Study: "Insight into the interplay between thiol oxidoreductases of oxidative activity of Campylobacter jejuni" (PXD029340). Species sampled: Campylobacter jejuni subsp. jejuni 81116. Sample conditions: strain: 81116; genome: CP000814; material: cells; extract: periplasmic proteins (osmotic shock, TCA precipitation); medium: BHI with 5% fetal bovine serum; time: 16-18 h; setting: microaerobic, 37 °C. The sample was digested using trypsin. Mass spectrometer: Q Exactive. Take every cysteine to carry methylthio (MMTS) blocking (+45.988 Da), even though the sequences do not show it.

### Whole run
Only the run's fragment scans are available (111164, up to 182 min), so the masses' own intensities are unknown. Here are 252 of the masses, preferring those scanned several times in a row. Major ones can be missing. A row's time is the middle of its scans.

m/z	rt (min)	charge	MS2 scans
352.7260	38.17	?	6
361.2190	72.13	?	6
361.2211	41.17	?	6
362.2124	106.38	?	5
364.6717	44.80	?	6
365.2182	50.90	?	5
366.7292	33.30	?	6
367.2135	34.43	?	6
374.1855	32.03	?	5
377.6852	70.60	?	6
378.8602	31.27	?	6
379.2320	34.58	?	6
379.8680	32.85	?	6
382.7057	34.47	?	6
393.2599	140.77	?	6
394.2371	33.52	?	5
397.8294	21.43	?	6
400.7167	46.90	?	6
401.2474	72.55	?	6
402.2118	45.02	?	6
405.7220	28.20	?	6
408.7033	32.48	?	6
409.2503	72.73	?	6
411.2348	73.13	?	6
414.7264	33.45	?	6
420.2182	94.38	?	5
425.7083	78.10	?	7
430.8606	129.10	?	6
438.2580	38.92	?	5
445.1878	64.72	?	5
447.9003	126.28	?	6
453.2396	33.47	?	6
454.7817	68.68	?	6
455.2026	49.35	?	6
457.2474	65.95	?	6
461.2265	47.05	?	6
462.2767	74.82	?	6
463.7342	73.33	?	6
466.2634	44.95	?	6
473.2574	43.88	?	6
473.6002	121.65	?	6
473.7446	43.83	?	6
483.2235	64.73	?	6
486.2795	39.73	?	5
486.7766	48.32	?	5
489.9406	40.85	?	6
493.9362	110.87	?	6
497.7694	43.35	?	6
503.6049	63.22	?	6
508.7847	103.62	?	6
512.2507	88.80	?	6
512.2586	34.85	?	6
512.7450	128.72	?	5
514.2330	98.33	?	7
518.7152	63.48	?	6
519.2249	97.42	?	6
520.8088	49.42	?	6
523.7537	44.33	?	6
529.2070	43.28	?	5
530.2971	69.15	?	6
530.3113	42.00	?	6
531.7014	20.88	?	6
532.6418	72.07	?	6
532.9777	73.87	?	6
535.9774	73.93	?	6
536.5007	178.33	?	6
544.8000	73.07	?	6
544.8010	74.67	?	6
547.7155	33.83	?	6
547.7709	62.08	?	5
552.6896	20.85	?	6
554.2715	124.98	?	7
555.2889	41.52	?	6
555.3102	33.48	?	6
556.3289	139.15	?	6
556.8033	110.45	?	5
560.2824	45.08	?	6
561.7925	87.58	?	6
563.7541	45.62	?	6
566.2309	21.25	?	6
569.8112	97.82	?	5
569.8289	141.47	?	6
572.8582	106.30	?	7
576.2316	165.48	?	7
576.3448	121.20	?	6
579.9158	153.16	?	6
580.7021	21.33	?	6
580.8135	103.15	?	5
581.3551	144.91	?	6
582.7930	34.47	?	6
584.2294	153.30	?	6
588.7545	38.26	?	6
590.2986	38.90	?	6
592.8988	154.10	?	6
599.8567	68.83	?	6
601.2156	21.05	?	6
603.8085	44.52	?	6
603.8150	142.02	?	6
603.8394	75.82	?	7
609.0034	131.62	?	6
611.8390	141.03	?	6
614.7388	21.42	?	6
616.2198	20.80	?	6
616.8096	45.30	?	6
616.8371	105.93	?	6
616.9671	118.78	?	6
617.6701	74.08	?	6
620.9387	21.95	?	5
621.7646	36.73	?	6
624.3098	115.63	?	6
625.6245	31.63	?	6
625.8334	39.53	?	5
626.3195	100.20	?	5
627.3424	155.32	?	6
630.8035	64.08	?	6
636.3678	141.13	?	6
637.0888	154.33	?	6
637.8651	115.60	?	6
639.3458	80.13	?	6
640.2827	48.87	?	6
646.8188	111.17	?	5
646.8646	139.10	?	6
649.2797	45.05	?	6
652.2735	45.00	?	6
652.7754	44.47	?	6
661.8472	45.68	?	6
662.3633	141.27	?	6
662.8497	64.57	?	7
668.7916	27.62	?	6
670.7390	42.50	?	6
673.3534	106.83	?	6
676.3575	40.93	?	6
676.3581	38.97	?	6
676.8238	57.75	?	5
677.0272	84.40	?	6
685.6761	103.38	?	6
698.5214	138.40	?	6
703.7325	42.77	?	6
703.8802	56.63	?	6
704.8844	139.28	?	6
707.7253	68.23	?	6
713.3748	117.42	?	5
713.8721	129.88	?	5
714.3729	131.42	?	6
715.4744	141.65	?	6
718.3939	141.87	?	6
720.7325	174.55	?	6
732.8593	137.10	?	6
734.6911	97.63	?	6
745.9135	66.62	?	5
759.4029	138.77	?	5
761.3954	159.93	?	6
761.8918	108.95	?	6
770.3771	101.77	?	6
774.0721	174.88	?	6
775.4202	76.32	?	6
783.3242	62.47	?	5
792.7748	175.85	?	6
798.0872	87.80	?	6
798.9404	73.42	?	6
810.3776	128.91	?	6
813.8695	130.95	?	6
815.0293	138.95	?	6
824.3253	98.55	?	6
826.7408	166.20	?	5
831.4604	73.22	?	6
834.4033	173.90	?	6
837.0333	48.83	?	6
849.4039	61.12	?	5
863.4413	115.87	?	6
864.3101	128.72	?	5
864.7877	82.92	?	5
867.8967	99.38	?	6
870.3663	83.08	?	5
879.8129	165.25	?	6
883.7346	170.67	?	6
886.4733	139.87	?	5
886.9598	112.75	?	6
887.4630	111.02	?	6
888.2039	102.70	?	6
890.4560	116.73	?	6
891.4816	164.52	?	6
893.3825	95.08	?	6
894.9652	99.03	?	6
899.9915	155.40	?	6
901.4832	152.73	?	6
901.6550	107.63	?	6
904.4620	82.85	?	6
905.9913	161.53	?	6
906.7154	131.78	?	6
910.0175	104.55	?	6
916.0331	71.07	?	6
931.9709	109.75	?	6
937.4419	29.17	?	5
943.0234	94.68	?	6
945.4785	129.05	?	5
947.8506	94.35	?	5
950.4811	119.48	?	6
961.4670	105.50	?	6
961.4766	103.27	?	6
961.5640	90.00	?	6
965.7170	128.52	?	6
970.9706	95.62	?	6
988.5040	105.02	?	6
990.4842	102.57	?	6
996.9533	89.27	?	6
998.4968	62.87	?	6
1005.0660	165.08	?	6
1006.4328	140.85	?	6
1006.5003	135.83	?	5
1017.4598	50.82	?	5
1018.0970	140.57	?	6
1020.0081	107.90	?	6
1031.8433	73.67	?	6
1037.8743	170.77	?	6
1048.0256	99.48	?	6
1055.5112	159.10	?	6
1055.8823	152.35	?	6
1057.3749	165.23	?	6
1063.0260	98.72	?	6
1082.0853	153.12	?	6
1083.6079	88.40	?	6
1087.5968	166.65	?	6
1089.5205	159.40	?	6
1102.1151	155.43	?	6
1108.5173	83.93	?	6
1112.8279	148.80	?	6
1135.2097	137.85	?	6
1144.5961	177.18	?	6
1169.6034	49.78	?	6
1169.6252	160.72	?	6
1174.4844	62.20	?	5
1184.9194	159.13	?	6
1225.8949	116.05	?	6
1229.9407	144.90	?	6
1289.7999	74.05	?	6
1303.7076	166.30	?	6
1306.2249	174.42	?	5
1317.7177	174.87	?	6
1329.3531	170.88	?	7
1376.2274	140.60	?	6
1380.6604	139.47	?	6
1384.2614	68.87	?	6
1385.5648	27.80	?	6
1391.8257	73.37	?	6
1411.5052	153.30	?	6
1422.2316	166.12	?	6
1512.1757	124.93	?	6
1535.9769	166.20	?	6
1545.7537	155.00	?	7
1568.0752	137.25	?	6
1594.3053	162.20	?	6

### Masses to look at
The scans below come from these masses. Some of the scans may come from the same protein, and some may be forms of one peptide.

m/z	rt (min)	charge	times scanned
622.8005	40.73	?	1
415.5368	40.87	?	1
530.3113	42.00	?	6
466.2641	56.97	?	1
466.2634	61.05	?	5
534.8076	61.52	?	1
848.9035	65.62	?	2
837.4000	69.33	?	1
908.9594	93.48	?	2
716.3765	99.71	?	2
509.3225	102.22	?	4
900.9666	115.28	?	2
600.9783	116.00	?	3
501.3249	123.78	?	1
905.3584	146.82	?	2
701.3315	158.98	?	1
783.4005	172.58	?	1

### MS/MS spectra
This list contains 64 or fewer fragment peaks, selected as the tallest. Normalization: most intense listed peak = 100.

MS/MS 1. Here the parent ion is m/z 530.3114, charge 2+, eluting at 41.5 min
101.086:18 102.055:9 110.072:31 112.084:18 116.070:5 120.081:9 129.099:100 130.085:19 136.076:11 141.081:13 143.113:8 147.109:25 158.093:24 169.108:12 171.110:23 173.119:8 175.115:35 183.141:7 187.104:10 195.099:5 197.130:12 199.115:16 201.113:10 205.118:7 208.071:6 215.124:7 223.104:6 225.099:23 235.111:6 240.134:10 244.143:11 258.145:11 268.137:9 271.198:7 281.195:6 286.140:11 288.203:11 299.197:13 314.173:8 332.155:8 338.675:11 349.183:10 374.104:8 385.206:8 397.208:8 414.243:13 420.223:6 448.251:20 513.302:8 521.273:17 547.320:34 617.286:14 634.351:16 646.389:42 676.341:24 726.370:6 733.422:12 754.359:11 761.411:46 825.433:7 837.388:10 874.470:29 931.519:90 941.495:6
Peptide: KGLDVVVSSR 99%
Source protein: L-asparagine amidohydrolase (BG735_04680, A0A5T0PYF6)
Explained peaks:
158.093	y_1-17
244.143	y_2-18
281.195	b_3-18
286.140	internal GLD
314.173	internal DVV
332.155	y_3-17
349.183	y_3
385.206	internal GLDV
397.208	b_4-17
448.251	y_4
513.302	b_5
547.320	y_5
646.389	y_6
761.411	y_7
931.519	y_9

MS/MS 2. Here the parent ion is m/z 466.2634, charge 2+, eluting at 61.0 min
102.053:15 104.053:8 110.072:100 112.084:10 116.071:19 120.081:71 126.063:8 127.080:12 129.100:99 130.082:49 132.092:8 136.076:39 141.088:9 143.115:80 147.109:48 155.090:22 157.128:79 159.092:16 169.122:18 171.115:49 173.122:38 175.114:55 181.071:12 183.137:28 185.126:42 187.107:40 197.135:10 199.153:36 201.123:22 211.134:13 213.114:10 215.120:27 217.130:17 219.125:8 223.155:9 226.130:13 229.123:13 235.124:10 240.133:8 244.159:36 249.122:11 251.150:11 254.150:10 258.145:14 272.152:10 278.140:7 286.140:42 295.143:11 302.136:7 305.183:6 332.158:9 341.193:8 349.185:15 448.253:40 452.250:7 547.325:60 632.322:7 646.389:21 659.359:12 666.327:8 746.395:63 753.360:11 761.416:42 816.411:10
Against scan 1, this peptide measures about 128.10 Da lighter. Recurring here: scan 1's y_3, y_4, y_5, y_6 and y_7.
Peptide: GLDVVVSSR 99%
Source protein: L-asparagine amidohydrolase (BG735_04680, A0A5T0PYF6)
Explained peaks:
171.115	b_2
258.145	a_3
286.140	b_3
332.158	y_3-17
349.185	y_3
448.253	y_4
547.325	y_5
646.389	y_6
761.416	y_7

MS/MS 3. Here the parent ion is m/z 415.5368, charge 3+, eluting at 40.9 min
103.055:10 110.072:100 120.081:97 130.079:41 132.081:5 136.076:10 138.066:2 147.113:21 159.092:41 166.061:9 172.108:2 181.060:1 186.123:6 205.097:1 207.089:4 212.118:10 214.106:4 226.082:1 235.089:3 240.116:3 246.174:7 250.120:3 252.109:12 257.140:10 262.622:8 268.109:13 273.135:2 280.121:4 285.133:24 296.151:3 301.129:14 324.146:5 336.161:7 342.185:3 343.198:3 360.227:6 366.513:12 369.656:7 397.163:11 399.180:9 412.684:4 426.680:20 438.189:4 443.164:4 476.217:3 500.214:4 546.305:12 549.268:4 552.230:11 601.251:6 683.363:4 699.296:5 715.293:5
Peptide: FHNYHWNVK 99%
Source protein: DNA protection during starvation protein (dps, Q0P891)
Explained peaks:
110.072	immonium H
120.081	immonium F
136.076	immonium Y
147.113	y_1
159.092	immonium W
252.109	internal HN
257.140	a_2
273.135	internal YH-28
285.133	b_2
296.151	internal HW-28
301.129	internal YH
324.146	internal HW
342.185	y_5^2+
343.198	y_3-17
360.227	y_3
366.513	y_8^3+
399.180	b_3
438.189	internal HWN
500.214	b_7^2+
546.305	y_4
549.268	y_8^2+
552.230	internal HNYH
601.251	internal NYHW
683.363	y_5
699.296	b_5

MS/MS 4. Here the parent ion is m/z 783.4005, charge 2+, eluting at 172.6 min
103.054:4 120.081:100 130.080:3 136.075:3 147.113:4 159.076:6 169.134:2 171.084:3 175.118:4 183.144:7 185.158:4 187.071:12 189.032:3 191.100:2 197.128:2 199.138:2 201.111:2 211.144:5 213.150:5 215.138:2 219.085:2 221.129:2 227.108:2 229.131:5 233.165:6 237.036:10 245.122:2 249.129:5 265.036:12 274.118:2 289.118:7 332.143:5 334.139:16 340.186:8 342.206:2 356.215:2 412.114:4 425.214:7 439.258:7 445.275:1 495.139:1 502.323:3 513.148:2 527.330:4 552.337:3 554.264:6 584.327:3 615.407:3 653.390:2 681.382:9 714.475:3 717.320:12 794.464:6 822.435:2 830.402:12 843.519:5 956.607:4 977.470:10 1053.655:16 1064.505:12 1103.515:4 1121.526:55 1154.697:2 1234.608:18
Peptide: DCFTPLEVIELIK 99%
Source protein: DNA protection during starvation protein (dps, Q0P891)
Explained peaks:
120.081	immonium F
147.113	y_1
237.036	a_2
340.186	internal PLE
356.215	internal IEL
439.258	internal PLEV
495.139	b_4-18
502.323	y_4
513.148	b_4
527.330	y_9^2+
552.337	internal PLEVI
615.407	y_5
681.382	internal PLEVIE
714.475	y_6
843.519	y_7
956.607	y_8
1053.655	y_9
1154.697	y_10
Looks chimeric with: DAFLGSFLYEYSR (2+, m/z 784.37): y_1 175.118, b_2 187.071, b_3 334.139, y_3 425.214, y_5 717.320, y_6 830.402, y_7 977.470, y_8 1064.505, y_9 1121.526, y_10 1234.608

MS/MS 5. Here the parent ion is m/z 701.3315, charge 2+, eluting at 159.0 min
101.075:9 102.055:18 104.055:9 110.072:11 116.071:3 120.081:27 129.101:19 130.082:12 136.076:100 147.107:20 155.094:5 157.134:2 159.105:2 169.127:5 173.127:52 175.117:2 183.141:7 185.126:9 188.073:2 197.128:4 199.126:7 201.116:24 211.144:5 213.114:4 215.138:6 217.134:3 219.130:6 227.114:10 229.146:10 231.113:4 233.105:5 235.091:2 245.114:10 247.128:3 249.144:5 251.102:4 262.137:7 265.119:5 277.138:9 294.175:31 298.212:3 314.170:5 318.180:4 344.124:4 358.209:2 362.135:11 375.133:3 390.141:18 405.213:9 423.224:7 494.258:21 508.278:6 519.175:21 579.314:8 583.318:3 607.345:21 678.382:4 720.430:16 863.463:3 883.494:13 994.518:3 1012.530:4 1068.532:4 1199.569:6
Peptide: [-17.0265]-QDYEYLLAEFK 99%
Source protein: DNA protection during starvation protein (dps, Q0P891)
Explained peaks:
102.055	immonium E
120.081	immonium F
129.101	y_1-18
136.076	immonium Y
298.212	internal LLA
314.170	internal LAE
362.135	a_3
405.213	y_3-18
423.224	y_3
494.258	y_4
519.175	b_4
607.345	y_5
720.430	y_6
883.494	y_7
994.518	y_8-18
1012.530	y_8
Looks chimeric with: TVMENFVAFVDK (2+, m/z 700.35): y_4 508.278, y_5 579.314, y_6 678.382, y_9 1068.532

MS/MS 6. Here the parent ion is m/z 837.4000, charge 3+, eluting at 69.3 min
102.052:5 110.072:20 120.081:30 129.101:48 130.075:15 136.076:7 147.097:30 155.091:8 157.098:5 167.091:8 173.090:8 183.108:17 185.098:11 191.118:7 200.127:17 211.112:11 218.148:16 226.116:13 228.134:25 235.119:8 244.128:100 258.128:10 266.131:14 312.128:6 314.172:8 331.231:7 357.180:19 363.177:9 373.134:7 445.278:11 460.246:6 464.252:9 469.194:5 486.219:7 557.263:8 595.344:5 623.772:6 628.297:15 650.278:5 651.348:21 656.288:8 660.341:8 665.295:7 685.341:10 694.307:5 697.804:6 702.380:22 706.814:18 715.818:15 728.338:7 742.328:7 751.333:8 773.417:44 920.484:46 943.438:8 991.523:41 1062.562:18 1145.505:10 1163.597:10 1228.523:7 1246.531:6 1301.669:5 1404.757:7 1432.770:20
Peptide: LNEEAEKESDTTTAAFAQENIAK 99%
Source protein: a variant or close relative of DNA protection during starvation protein (dps, Q0P891)
Explained peaks:
120.081	immonium F
129.101	y_1-18
218.148	y_2
228.134	b_2
244.128	internal TAA
331.231	y_3
357.180	b_3
373.134	internal NEE
445.278	y_4
469.194	b_4-17
486.219	b_4
557.263	b_5
623.772	b_11^2+
665.295	b_12-18^2+
685.341	y_6-17
702.380	y_6
715.818	b_13-18^2+
751.333	b_14-18^2+
773.417	y_7
920.484	y_8
943.438	b_8
991.523	y_9
1062.562	y_10
1145.505	b_10
1163.597	y_11
1228.523	b_11-18
1246.531	b_11

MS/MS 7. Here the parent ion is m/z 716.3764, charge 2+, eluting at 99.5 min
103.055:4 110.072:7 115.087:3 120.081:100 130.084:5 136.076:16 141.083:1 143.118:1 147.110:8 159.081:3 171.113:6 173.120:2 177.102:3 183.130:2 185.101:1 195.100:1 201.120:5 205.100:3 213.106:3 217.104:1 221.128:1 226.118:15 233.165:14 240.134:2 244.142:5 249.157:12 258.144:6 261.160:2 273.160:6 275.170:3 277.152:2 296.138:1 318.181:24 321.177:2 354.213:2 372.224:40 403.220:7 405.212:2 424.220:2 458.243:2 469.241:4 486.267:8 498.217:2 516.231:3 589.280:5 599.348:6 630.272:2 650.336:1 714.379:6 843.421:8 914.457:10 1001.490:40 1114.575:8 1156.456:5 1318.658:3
Peptide: LGFISAEDLNPQK 99%
Source protein: L-asparagine amidohydrolase (BG735_04680, A0A5T0PYF6)
Explained peaks:
120.081	immonium F
130.084	y_1-17
143.118	a_2
147.110	y_1
171.113	b_2
226.118	internal PQ
233.165	internal FI-28
258.144	y_2-17
261.160	internal FI
275.170	y_2
318.181	b_3
354.213	y_3-18
372.224	y_3
405.212	internal GFIS
469.241	y_4-17
486.267	y_4
599.348	y_5
714.379	y_6
843.421	y_7
914.457	y_8
1001.490	y_9
1114.575	y_10
1318.658	y_12

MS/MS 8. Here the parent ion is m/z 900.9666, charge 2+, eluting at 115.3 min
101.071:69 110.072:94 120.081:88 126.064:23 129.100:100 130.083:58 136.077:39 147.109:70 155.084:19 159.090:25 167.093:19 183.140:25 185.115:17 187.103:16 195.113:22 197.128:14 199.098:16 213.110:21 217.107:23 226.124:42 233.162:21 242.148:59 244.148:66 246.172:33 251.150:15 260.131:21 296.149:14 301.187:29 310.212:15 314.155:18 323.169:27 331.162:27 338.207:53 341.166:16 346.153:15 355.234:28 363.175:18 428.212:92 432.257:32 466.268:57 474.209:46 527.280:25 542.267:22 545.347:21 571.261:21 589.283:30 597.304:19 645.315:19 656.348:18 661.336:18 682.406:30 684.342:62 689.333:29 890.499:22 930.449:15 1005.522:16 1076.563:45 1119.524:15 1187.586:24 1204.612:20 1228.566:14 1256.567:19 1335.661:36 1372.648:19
Peptide: [-17.0265]-QLLQMQADAHHLWVK 99%
Source protein: DNA protection during starvation protein (dps, Q0P891)
Explained peaks:
101.071	immonium Q
110.072	immonium H
159.090	immonium W
197.128	a_2
310.212	a_3
338.207	b_3
355.234	internal LLQ
432.257	y_3
466.268	b_4
545.347	y_4
597.304	b_5
682.406	y_5
890.499	y_7
1005.522	y_8
1076.563	y_9
1119.524	b_10
1187.586	y_10-17
1204.612	y_10
1256.567	b_11
1335.661	y_11

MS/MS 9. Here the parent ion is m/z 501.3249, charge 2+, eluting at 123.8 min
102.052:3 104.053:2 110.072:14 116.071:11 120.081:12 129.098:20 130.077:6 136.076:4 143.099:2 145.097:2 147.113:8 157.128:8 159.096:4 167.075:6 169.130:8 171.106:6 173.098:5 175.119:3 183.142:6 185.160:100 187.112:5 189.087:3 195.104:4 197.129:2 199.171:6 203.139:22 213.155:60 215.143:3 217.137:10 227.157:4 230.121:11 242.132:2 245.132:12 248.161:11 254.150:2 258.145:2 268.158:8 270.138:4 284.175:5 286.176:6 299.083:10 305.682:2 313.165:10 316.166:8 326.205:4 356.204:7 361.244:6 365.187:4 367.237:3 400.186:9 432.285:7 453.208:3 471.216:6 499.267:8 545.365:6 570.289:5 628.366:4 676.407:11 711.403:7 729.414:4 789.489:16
Peptide: VLLMLALTK 90%
Source protein: L-asparagine amidohydrolase (BG735_04680, A0A5T0PYF6)
Explained peaks:
104.053	immonium M
147.113	y_1
248.161	y_2
361.244	y_3
432.285	y_4
545.365	y_5
676.407	y_6
789.489	y_7

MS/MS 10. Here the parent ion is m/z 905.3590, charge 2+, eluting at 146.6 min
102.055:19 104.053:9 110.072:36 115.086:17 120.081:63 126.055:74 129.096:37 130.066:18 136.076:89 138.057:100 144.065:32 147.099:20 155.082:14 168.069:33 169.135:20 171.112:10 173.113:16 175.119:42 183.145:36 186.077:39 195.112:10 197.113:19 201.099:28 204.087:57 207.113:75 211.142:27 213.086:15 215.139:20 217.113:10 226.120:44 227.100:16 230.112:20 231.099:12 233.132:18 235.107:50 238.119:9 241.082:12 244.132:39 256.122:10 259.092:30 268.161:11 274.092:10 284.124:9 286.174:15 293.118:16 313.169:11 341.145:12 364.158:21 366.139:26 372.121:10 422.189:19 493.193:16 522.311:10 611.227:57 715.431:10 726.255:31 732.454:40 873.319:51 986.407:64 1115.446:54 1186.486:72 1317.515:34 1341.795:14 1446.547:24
Peptide: AYEEMAELFDSCAER 99%
Source protein: DNA protection during starvation protein (dps, Q0P891)
Explained peaks:
102.055	immonium E
104.053	immonium M
120.081	immonium F
136.076	immonium Y
175.119	y_1
207.113	a_2
235.107	b_2
493.193	b_4
611.227	y_5
726.255	y_6
873.319	y_7
986.407	y_8
1115.446	y_9
1186.486	y_10
1317.515	y_11

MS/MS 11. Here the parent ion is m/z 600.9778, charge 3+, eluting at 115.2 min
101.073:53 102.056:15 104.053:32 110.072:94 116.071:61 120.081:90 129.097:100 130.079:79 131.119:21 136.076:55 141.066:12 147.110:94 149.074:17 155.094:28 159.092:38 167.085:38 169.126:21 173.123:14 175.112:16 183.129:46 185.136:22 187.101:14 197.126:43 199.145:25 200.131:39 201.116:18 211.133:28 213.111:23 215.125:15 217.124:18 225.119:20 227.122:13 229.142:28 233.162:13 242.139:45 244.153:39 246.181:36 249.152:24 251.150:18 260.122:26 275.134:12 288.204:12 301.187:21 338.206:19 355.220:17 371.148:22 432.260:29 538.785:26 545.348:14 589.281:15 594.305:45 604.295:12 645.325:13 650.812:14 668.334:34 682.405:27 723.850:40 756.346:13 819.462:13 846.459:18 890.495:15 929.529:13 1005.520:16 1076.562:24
The same neutral mass as scan 8, at another charge and at about the same time. Shared peaks include scan 8's b_3, y_3, y_4, y_5, y_7, y_8 and y_9.
Peptide: [-17.0265]-QLLQMQADAHHLWVK 99%
Source protein: DNA protection during starvation protein (dps, Q0P891)
Explained peaks:
104.053	immonium M
110.072	immonium H
159.092	immonium W
197.126	a_2
246.181	y_2
338.206	b_3
432.260	y_3
538.785	y_9^2+
545.348	y_4
594.305	y_10-17^2+
668.334	y_11^2+
682.405	y_5
723.850	y_12-17^2+
819.462	y_6
890.495	y_7
1005.520	y_8
1076.562	y_9

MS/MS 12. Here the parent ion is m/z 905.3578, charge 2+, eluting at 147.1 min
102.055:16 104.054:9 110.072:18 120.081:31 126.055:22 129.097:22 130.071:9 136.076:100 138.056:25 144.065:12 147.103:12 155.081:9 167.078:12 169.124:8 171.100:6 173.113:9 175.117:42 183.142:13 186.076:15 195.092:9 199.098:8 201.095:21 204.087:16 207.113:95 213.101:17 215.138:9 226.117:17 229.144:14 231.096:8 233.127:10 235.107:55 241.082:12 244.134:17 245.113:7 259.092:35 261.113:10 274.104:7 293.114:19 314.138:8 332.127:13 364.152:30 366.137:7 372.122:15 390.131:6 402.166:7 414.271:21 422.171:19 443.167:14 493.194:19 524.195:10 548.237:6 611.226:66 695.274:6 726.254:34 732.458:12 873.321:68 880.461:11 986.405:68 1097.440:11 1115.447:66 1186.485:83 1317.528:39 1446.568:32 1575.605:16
Same precursor as scan 10. Recurring here: that scan's y_1, y_5, y_6, y_7, y_8, y_9, y_10 and y_11.
Peptide: AYEEMAELFDSCAER 99%
Source protein: DNA protection during starvation protein (dps, Q0P891)
Explained peaks:
102.055	immonium E
104.054	immonium M
120.081	immonium F
136.076	immonium Y
175.117	y_1
207.113	a_2
231.096	internal EE-28
235.107	b_2
241.082	internal EE-18
259.092	internal EE
293.114	internal YE
332.127	internal EMA
364.152	b_3
372.122	internal EEM-18
390.131	internal EEM
493.194	b_4
524.195	y_4
611.226	y_5
695.274	b_6
726.254	y_6
873.321	y_7
986.405	y_8
1097.440	y_9-18
1115.447	y_9
1186.485	y_10
1317.528	y_11
1446.568	y_12
1575.605	y_13

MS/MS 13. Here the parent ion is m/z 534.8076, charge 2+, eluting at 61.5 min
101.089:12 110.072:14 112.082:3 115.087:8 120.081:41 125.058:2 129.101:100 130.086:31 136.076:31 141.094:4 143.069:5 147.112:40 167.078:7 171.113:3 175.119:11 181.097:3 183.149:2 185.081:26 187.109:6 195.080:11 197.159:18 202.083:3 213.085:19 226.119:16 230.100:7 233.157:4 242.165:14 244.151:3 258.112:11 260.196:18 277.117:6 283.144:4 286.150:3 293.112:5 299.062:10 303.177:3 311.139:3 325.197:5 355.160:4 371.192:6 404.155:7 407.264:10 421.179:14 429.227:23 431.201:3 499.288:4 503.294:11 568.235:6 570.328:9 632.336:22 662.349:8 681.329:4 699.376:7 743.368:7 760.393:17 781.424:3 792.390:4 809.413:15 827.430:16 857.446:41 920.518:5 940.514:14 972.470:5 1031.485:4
Peptide: KIQEYFLK 99%
Source protein: L-asparagine amidohydrolase (BG735_04680, A0A5T0PYF6)
Explained peaks:
120.081	immonium F
129.101	y_1-18
130.086	y_1-17
136.076	immonium Y
147.112	y_1
260.196	y_2
371.192	internal IQE
407.264	y_3
499.288	b_4
568.235	internal QEYF
570.328	y_4
662.349	b_5
699.376	y_5
781.424	a_6
792.390	b_6-17
809.413	b_6
827.430	y_6
940.514	y_7

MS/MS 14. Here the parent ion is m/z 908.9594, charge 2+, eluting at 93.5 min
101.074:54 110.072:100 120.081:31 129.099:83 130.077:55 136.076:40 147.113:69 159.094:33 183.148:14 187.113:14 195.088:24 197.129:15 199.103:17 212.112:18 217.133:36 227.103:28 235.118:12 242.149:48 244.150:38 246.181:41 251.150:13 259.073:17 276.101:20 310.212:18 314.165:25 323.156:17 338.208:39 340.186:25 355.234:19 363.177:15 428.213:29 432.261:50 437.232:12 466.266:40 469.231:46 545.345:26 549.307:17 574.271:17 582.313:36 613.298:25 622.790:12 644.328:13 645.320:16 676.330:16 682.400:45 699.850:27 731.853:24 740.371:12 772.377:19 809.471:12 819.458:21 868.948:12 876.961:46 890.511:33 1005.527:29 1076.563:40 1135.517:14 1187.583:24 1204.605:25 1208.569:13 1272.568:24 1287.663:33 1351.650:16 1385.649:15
Against scan 8, this peptide measures about 15.99 Da heavier. The peaks in common include that scan's b_4, y_3, y_4, y_5, y_7, y_8, y_9 and y_10. Moved by the same mass: scan 8's b_5 to 613.298, b_10 to 1135.517, b_11 to 1272.568, y_11 to 1351.650.
Peptide: [-17.0265]-QLLQM[+15.9949]QADAHHLWVK 99%
Source protein: DNA protection during starvation protein (dps, Q0P891)
Explained peaks:
110.072	immonium H
147.113	y_1
159.094	immonium W
197.129	a_2
242.149	internal LQ
246.181	y_2
251.150	internal HL
276.101	internal QM[+15.9949]
310.212	a_3
338.208	b_3
355.234	internal LLQ
432.261	y_3
437.232	y_7-17^2+
466.266	b_4
545.345	y_4
613.298	b_5
676.330	y_11^2+
682.400	y_5
731.853	y_12-17^2+
740.371	y_12^2+
819.458	y_6
876.961	precursor-64^2+
890.511	y_7
1005.527	y_8
1076.563	y_9
1135.517	b_10
1187.583	y_10-17
1204.605	y_10
1272.568	b_11
1287.663	y_11-64
1351.650	y_11
1385.649	b_12

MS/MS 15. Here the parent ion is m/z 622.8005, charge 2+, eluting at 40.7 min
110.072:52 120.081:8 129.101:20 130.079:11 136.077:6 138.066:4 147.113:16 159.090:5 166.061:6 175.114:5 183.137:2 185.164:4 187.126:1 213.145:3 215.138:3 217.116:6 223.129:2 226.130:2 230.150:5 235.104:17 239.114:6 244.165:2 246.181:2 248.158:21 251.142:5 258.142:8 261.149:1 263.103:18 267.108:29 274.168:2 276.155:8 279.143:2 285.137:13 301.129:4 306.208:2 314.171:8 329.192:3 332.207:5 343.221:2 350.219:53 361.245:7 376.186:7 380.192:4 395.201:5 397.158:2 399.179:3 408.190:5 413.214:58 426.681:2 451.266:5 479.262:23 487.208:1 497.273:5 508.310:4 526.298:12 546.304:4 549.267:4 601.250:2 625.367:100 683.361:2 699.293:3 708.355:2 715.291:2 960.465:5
Same neutral mass as scan 3, at another charge and at about the same time. Shared peaks include scan 3's b_2, b_3, b_5, y_1, y_4, y_5 and y_8^2+.
Peptide: FHNYHWNVK 99%
Source protein: DNA protection during starvation protein (dps, Q0P891)
Explained peaks:
110.072	immonium H
120.081	immonium F
129.101	y_1-18
136.077	immonium Y
147.113	y_1
159.090	immonium W
246.181	y_2
285.137	b_2
399.179	b_3
546.304	y_4
549.267	y_8^2+
683.361	y_5
699.293	b_5
960.465	y_7

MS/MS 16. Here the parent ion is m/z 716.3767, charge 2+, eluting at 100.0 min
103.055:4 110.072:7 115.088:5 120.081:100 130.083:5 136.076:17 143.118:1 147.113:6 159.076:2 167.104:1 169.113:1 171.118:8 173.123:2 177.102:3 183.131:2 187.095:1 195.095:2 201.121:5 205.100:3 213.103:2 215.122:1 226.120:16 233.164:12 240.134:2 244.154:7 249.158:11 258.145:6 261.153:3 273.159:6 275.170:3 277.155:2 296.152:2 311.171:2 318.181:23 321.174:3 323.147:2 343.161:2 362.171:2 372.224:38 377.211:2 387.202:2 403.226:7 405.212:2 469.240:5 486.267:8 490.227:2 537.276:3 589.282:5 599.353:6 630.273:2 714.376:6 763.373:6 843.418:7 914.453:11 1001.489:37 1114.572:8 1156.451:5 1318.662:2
The same precursor as scan 7. Recurring here: scan 7's y_4, y_5, y_6, y_7, y_8, y_9, y_10 and y_12.
Peptide: LGFISAEDLNPQK 99%
Source protein: L-asparagine amidohydrolase (BG735_04680, A0A5T0PYF6)
Explained peaks:
120.081	immonium F
143.118	a_2
147.113	y_1
159.076	internal SA
201.121	internal IS
226.120	internal PQ
258.145	y_2-17
275.170	y_2
318.181	b_3
343.161	internal DLN
372.224	y_3
405.212	internal GFIS
469.240	y_4-17
486.267	y_4
599.353	y_5
714.376	y_6
843.418	y_7
914.453	y_8
1001.489	y_9
1114.572	y_10
1318.662	y_12

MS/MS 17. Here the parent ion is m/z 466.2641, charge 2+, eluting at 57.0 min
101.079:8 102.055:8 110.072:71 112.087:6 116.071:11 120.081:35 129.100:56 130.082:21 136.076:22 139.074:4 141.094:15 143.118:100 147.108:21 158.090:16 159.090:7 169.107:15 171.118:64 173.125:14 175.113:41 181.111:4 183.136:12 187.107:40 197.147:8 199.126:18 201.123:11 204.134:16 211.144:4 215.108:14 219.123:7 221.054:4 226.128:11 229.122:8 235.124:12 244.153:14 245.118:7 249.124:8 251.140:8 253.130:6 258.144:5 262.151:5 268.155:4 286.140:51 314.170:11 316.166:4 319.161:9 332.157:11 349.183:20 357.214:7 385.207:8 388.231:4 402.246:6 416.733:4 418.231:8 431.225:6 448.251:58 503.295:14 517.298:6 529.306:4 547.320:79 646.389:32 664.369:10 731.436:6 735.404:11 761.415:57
The same precursor as scan 2, but 4 min earlier. The peaks in common include scan 2's b_3, y_3, y_4, y_5, y_6 and y_7.
Peptide: GLDVVVSSR 99%
Source protein: L-asparagine amidohydrolase (BG735_04680, A0A5T0PYF6)
Explained peaks:
112.087	immonium R-17
143.118	a_2
158.090	y_1-17
258.144	a_3
262.151	y_2
286.140	b_3
314.170	internal DVV
332.157	y_3-17
349.183	y_3
357.214	a_4
385.207	b_4
431.225	y_4-17
448.251	y_4
529.306	y_5-18
547.320	y_5
646.389	y_6
761.415	y_7

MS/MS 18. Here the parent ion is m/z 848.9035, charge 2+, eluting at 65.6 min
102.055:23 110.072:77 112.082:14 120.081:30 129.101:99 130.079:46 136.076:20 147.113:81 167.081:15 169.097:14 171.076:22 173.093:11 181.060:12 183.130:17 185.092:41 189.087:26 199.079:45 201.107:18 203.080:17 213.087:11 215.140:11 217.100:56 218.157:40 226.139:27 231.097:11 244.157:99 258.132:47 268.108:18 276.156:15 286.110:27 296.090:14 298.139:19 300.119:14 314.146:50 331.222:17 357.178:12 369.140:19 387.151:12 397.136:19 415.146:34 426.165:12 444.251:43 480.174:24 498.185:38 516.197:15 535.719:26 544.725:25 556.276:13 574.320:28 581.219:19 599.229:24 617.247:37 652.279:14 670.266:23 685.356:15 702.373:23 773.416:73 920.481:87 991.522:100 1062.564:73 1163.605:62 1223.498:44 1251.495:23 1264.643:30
Relative to scan 6, this peptide measures about 813.39 Da lighter. The peaks in common include scan 6's y_6, y_7, y_8, y_9, y_10 and y_11.
Peptide: ESDTTTAAFAQENIAK 99%
Source protein: DNA protection during starvation protein (dps, Q0P891)
Explained peaks:
102.055	a_1
120.081	immonium F
129.101	y_1-18
147.113	y_1
189.087	a_2
357.178	internal ENI
415.146	b_4-18
516.197	b_5-18
574.320	y_5
617.247	b_6-18
685.356	y_6-17
702.373	y_6
773.416	y_7
920.481	y_8
991.522	y_9
1062.564	y_10
1163.605	y_11
1264.643	y_12

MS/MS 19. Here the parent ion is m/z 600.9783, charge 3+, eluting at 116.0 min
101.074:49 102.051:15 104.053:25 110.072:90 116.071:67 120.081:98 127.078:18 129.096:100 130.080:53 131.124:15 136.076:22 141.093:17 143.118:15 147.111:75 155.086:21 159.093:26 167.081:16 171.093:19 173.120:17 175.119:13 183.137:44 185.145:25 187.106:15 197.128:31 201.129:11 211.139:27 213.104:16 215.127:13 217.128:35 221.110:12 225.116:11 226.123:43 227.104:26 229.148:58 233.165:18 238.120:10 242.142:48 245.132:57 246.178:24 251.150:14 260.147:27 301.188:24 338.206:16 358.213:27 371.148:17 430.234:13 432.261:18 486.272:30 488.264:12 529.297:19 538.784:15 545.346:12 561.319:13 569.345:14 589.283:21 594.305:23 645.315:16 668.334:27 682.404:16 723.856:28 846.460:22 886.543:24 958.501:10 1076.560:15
Same precursor as scan 11. The peaks in common include that scan's b_3, y_2, y_3, y_4, y_5, y_9, y_9^2+ and y_11^2+.
Peptide: [-17.0265]-QLLQMQADAHHLWVK 99%
Source protein: DNA protection during starvation protein (dps, Q0P891)
Explained peaks:
104.053	immonium M
110.072	immonium H
147.111	y_1
159.093	immonium W
197.128	a_2
246.178	y_2
338.206	b_3
432.261	y_3
486.272	internal LLQM
538.784	y_9^2+
545.346	y_4
594.305	y_10-17^2+
668.334	y_11^2+
682.404	y_5
723.856	y_12-17^2+
1076.560	y_9

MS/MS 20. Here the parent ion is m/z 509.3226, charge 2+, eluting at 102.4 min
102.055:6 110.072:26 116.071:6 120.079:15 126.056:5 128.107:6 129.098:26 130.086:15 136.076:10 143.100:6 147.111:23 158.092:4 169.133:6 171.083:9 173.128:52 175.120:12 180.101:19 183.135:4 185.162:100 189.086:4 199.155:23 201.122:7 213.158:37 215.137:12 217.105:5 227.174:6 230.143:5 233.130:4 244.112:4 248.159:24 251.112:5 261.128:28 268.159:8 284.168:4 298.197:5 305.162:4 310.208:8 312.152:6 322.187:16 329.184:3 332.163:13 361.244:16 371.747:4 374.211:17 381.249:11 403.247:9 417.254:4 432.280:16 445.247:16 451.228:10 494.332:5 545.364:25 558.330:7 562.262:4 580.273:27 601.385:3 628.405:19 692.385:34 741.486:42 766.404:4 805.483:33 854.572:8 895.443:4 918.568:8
Relative to scan 9, the neutral mass is about 16.00 Da heavier. The peaks in common include that scan's y_1, y_2, y_3, y_4 and y_5. Moved by the same mass: that scan's y_7 to 805.483.
Peptide: VLLM[+15.9949]LALTK 99%
Source protein: L-asparagine amidohydrolase (BG735_04680, A0A5T0PYF6)
Explained peaks:
130.086	y_1-17
147.111	y_1
185.162	a_2
213.158	b_2
248.159	y_2
332.163	internal M[+15.9949]LA
361.244	y_3
374.211	internal LLM[+15.9949]
403.247	y_7^2+
432.280	y_4
445.247	internal LM[+15.9949]LA
545.364	y_5
628.405	y_6-64
741.486	y_7-64
805.483	y_7
854.572	y_8-64
918.568	y_8

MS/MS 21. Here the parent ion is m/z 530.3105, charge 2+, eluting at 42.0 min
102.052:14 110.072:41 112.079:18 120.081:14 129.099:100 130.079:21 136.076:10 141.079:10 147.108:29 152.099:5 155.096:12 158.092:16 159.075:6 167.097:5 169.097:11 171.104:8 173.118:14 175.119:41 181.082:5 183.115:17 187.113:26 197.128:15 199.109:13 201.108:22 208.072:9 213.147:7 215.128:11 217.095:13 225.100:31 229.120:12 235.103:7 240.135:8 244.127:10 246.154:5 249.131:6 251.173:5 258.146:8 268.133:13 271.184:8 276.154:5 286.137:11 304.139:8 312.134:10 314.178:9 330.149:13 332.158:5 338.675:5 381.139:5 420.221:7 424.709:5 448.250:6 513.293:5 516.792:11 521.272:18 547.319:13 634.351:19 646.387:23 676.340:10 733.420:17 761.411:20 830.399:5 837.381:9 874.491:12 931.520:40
The same precursor as scan 1. Shared peaks include that scan's y_4, y_5, y_6, y_7 and y_9.
Peptide: KGLDVVVSSR 99%
Source protein: L-asparagine amidohydrolase (BG735_04680, A0A5T0PYF6)
Explained peaks:
158.092	y_1-17
169.097	b_2-17
175.119	y_1
286.137	internal GLD
332.158	y_3-17
448.250	y_4
547.319	y_5
646.387	y_6
761.411	y_7
874.491	y_8
931.520	y_9

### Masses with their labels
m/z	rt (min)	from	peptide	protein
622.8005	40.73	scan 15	FHNYHWNVK	dps
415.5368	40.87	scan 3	FHNYHWNVK	dps
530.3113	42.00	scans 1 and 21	KGLDVVVSSR	L-asparagine amidohydrolase (A0A5T0PYF6)
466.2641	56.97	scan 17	GLDVVVSSR	L-asparagine amidohydrolase (A0A5T0PYF6)
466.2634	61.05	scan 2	GLDVVVSSR	L-asparagine amidohydrolase (A0A5T0PYF6)
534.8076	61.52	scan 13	KIQEYFLK	L-asparagine amidohydrolase (A0A5T0PYF6)
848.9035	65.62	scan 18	ESDTTTAAFAQENIAK	dps
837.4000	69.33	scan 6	LNEEAEKESDTTTAAFAQENIAK	a variant or close relative of dps
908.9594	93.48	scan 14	[-17.0265]-QLLQM[+15.9949]QADAHHLWVK	dps
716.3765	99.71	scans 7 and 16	LGFISAEDLNPQK	L-asparagine amidohydrolase (A0A5T0PYF6)
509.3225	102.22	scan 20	VLLM[+15.9949]LALTK	L-asparagine amidohydrolase (A0A5T0PYF6)
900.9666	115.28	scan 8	[-17.0265]-QLLQMQADAHHLWVK	dps
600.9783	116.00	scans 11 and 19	[-17.0265]-QLLQMQADAHHLWVK	dps
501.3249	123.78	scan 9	VLLMLALTK	L-asparagine amidohydrolase (A0A5T0PYF6)
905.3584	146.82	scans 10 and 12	AYEEMAELFDSCAER	dps
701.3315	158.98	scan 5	[-17.0265]-QDYEYLLAEFK	dps
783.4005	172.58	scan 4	DCFTPLEVIELIK	dps

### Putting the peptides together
- Scans 1, 2, 7, 9, 13, 16, 17, 20 and 21: 5 peptides of L-asparagine amidohydrolase (BG735_04680, A0A5T0PYF6). These scans cover residues 287-296, 311-323, 326-334 and 340-347 of its 348 residues.
- Scans 3, 4, 5, 6, 8, 10, 11, 12, 14, 15, 18 and 19: 7 peptides of DNA protection during starvation protein (dps, Q0P891) or of its close relatives.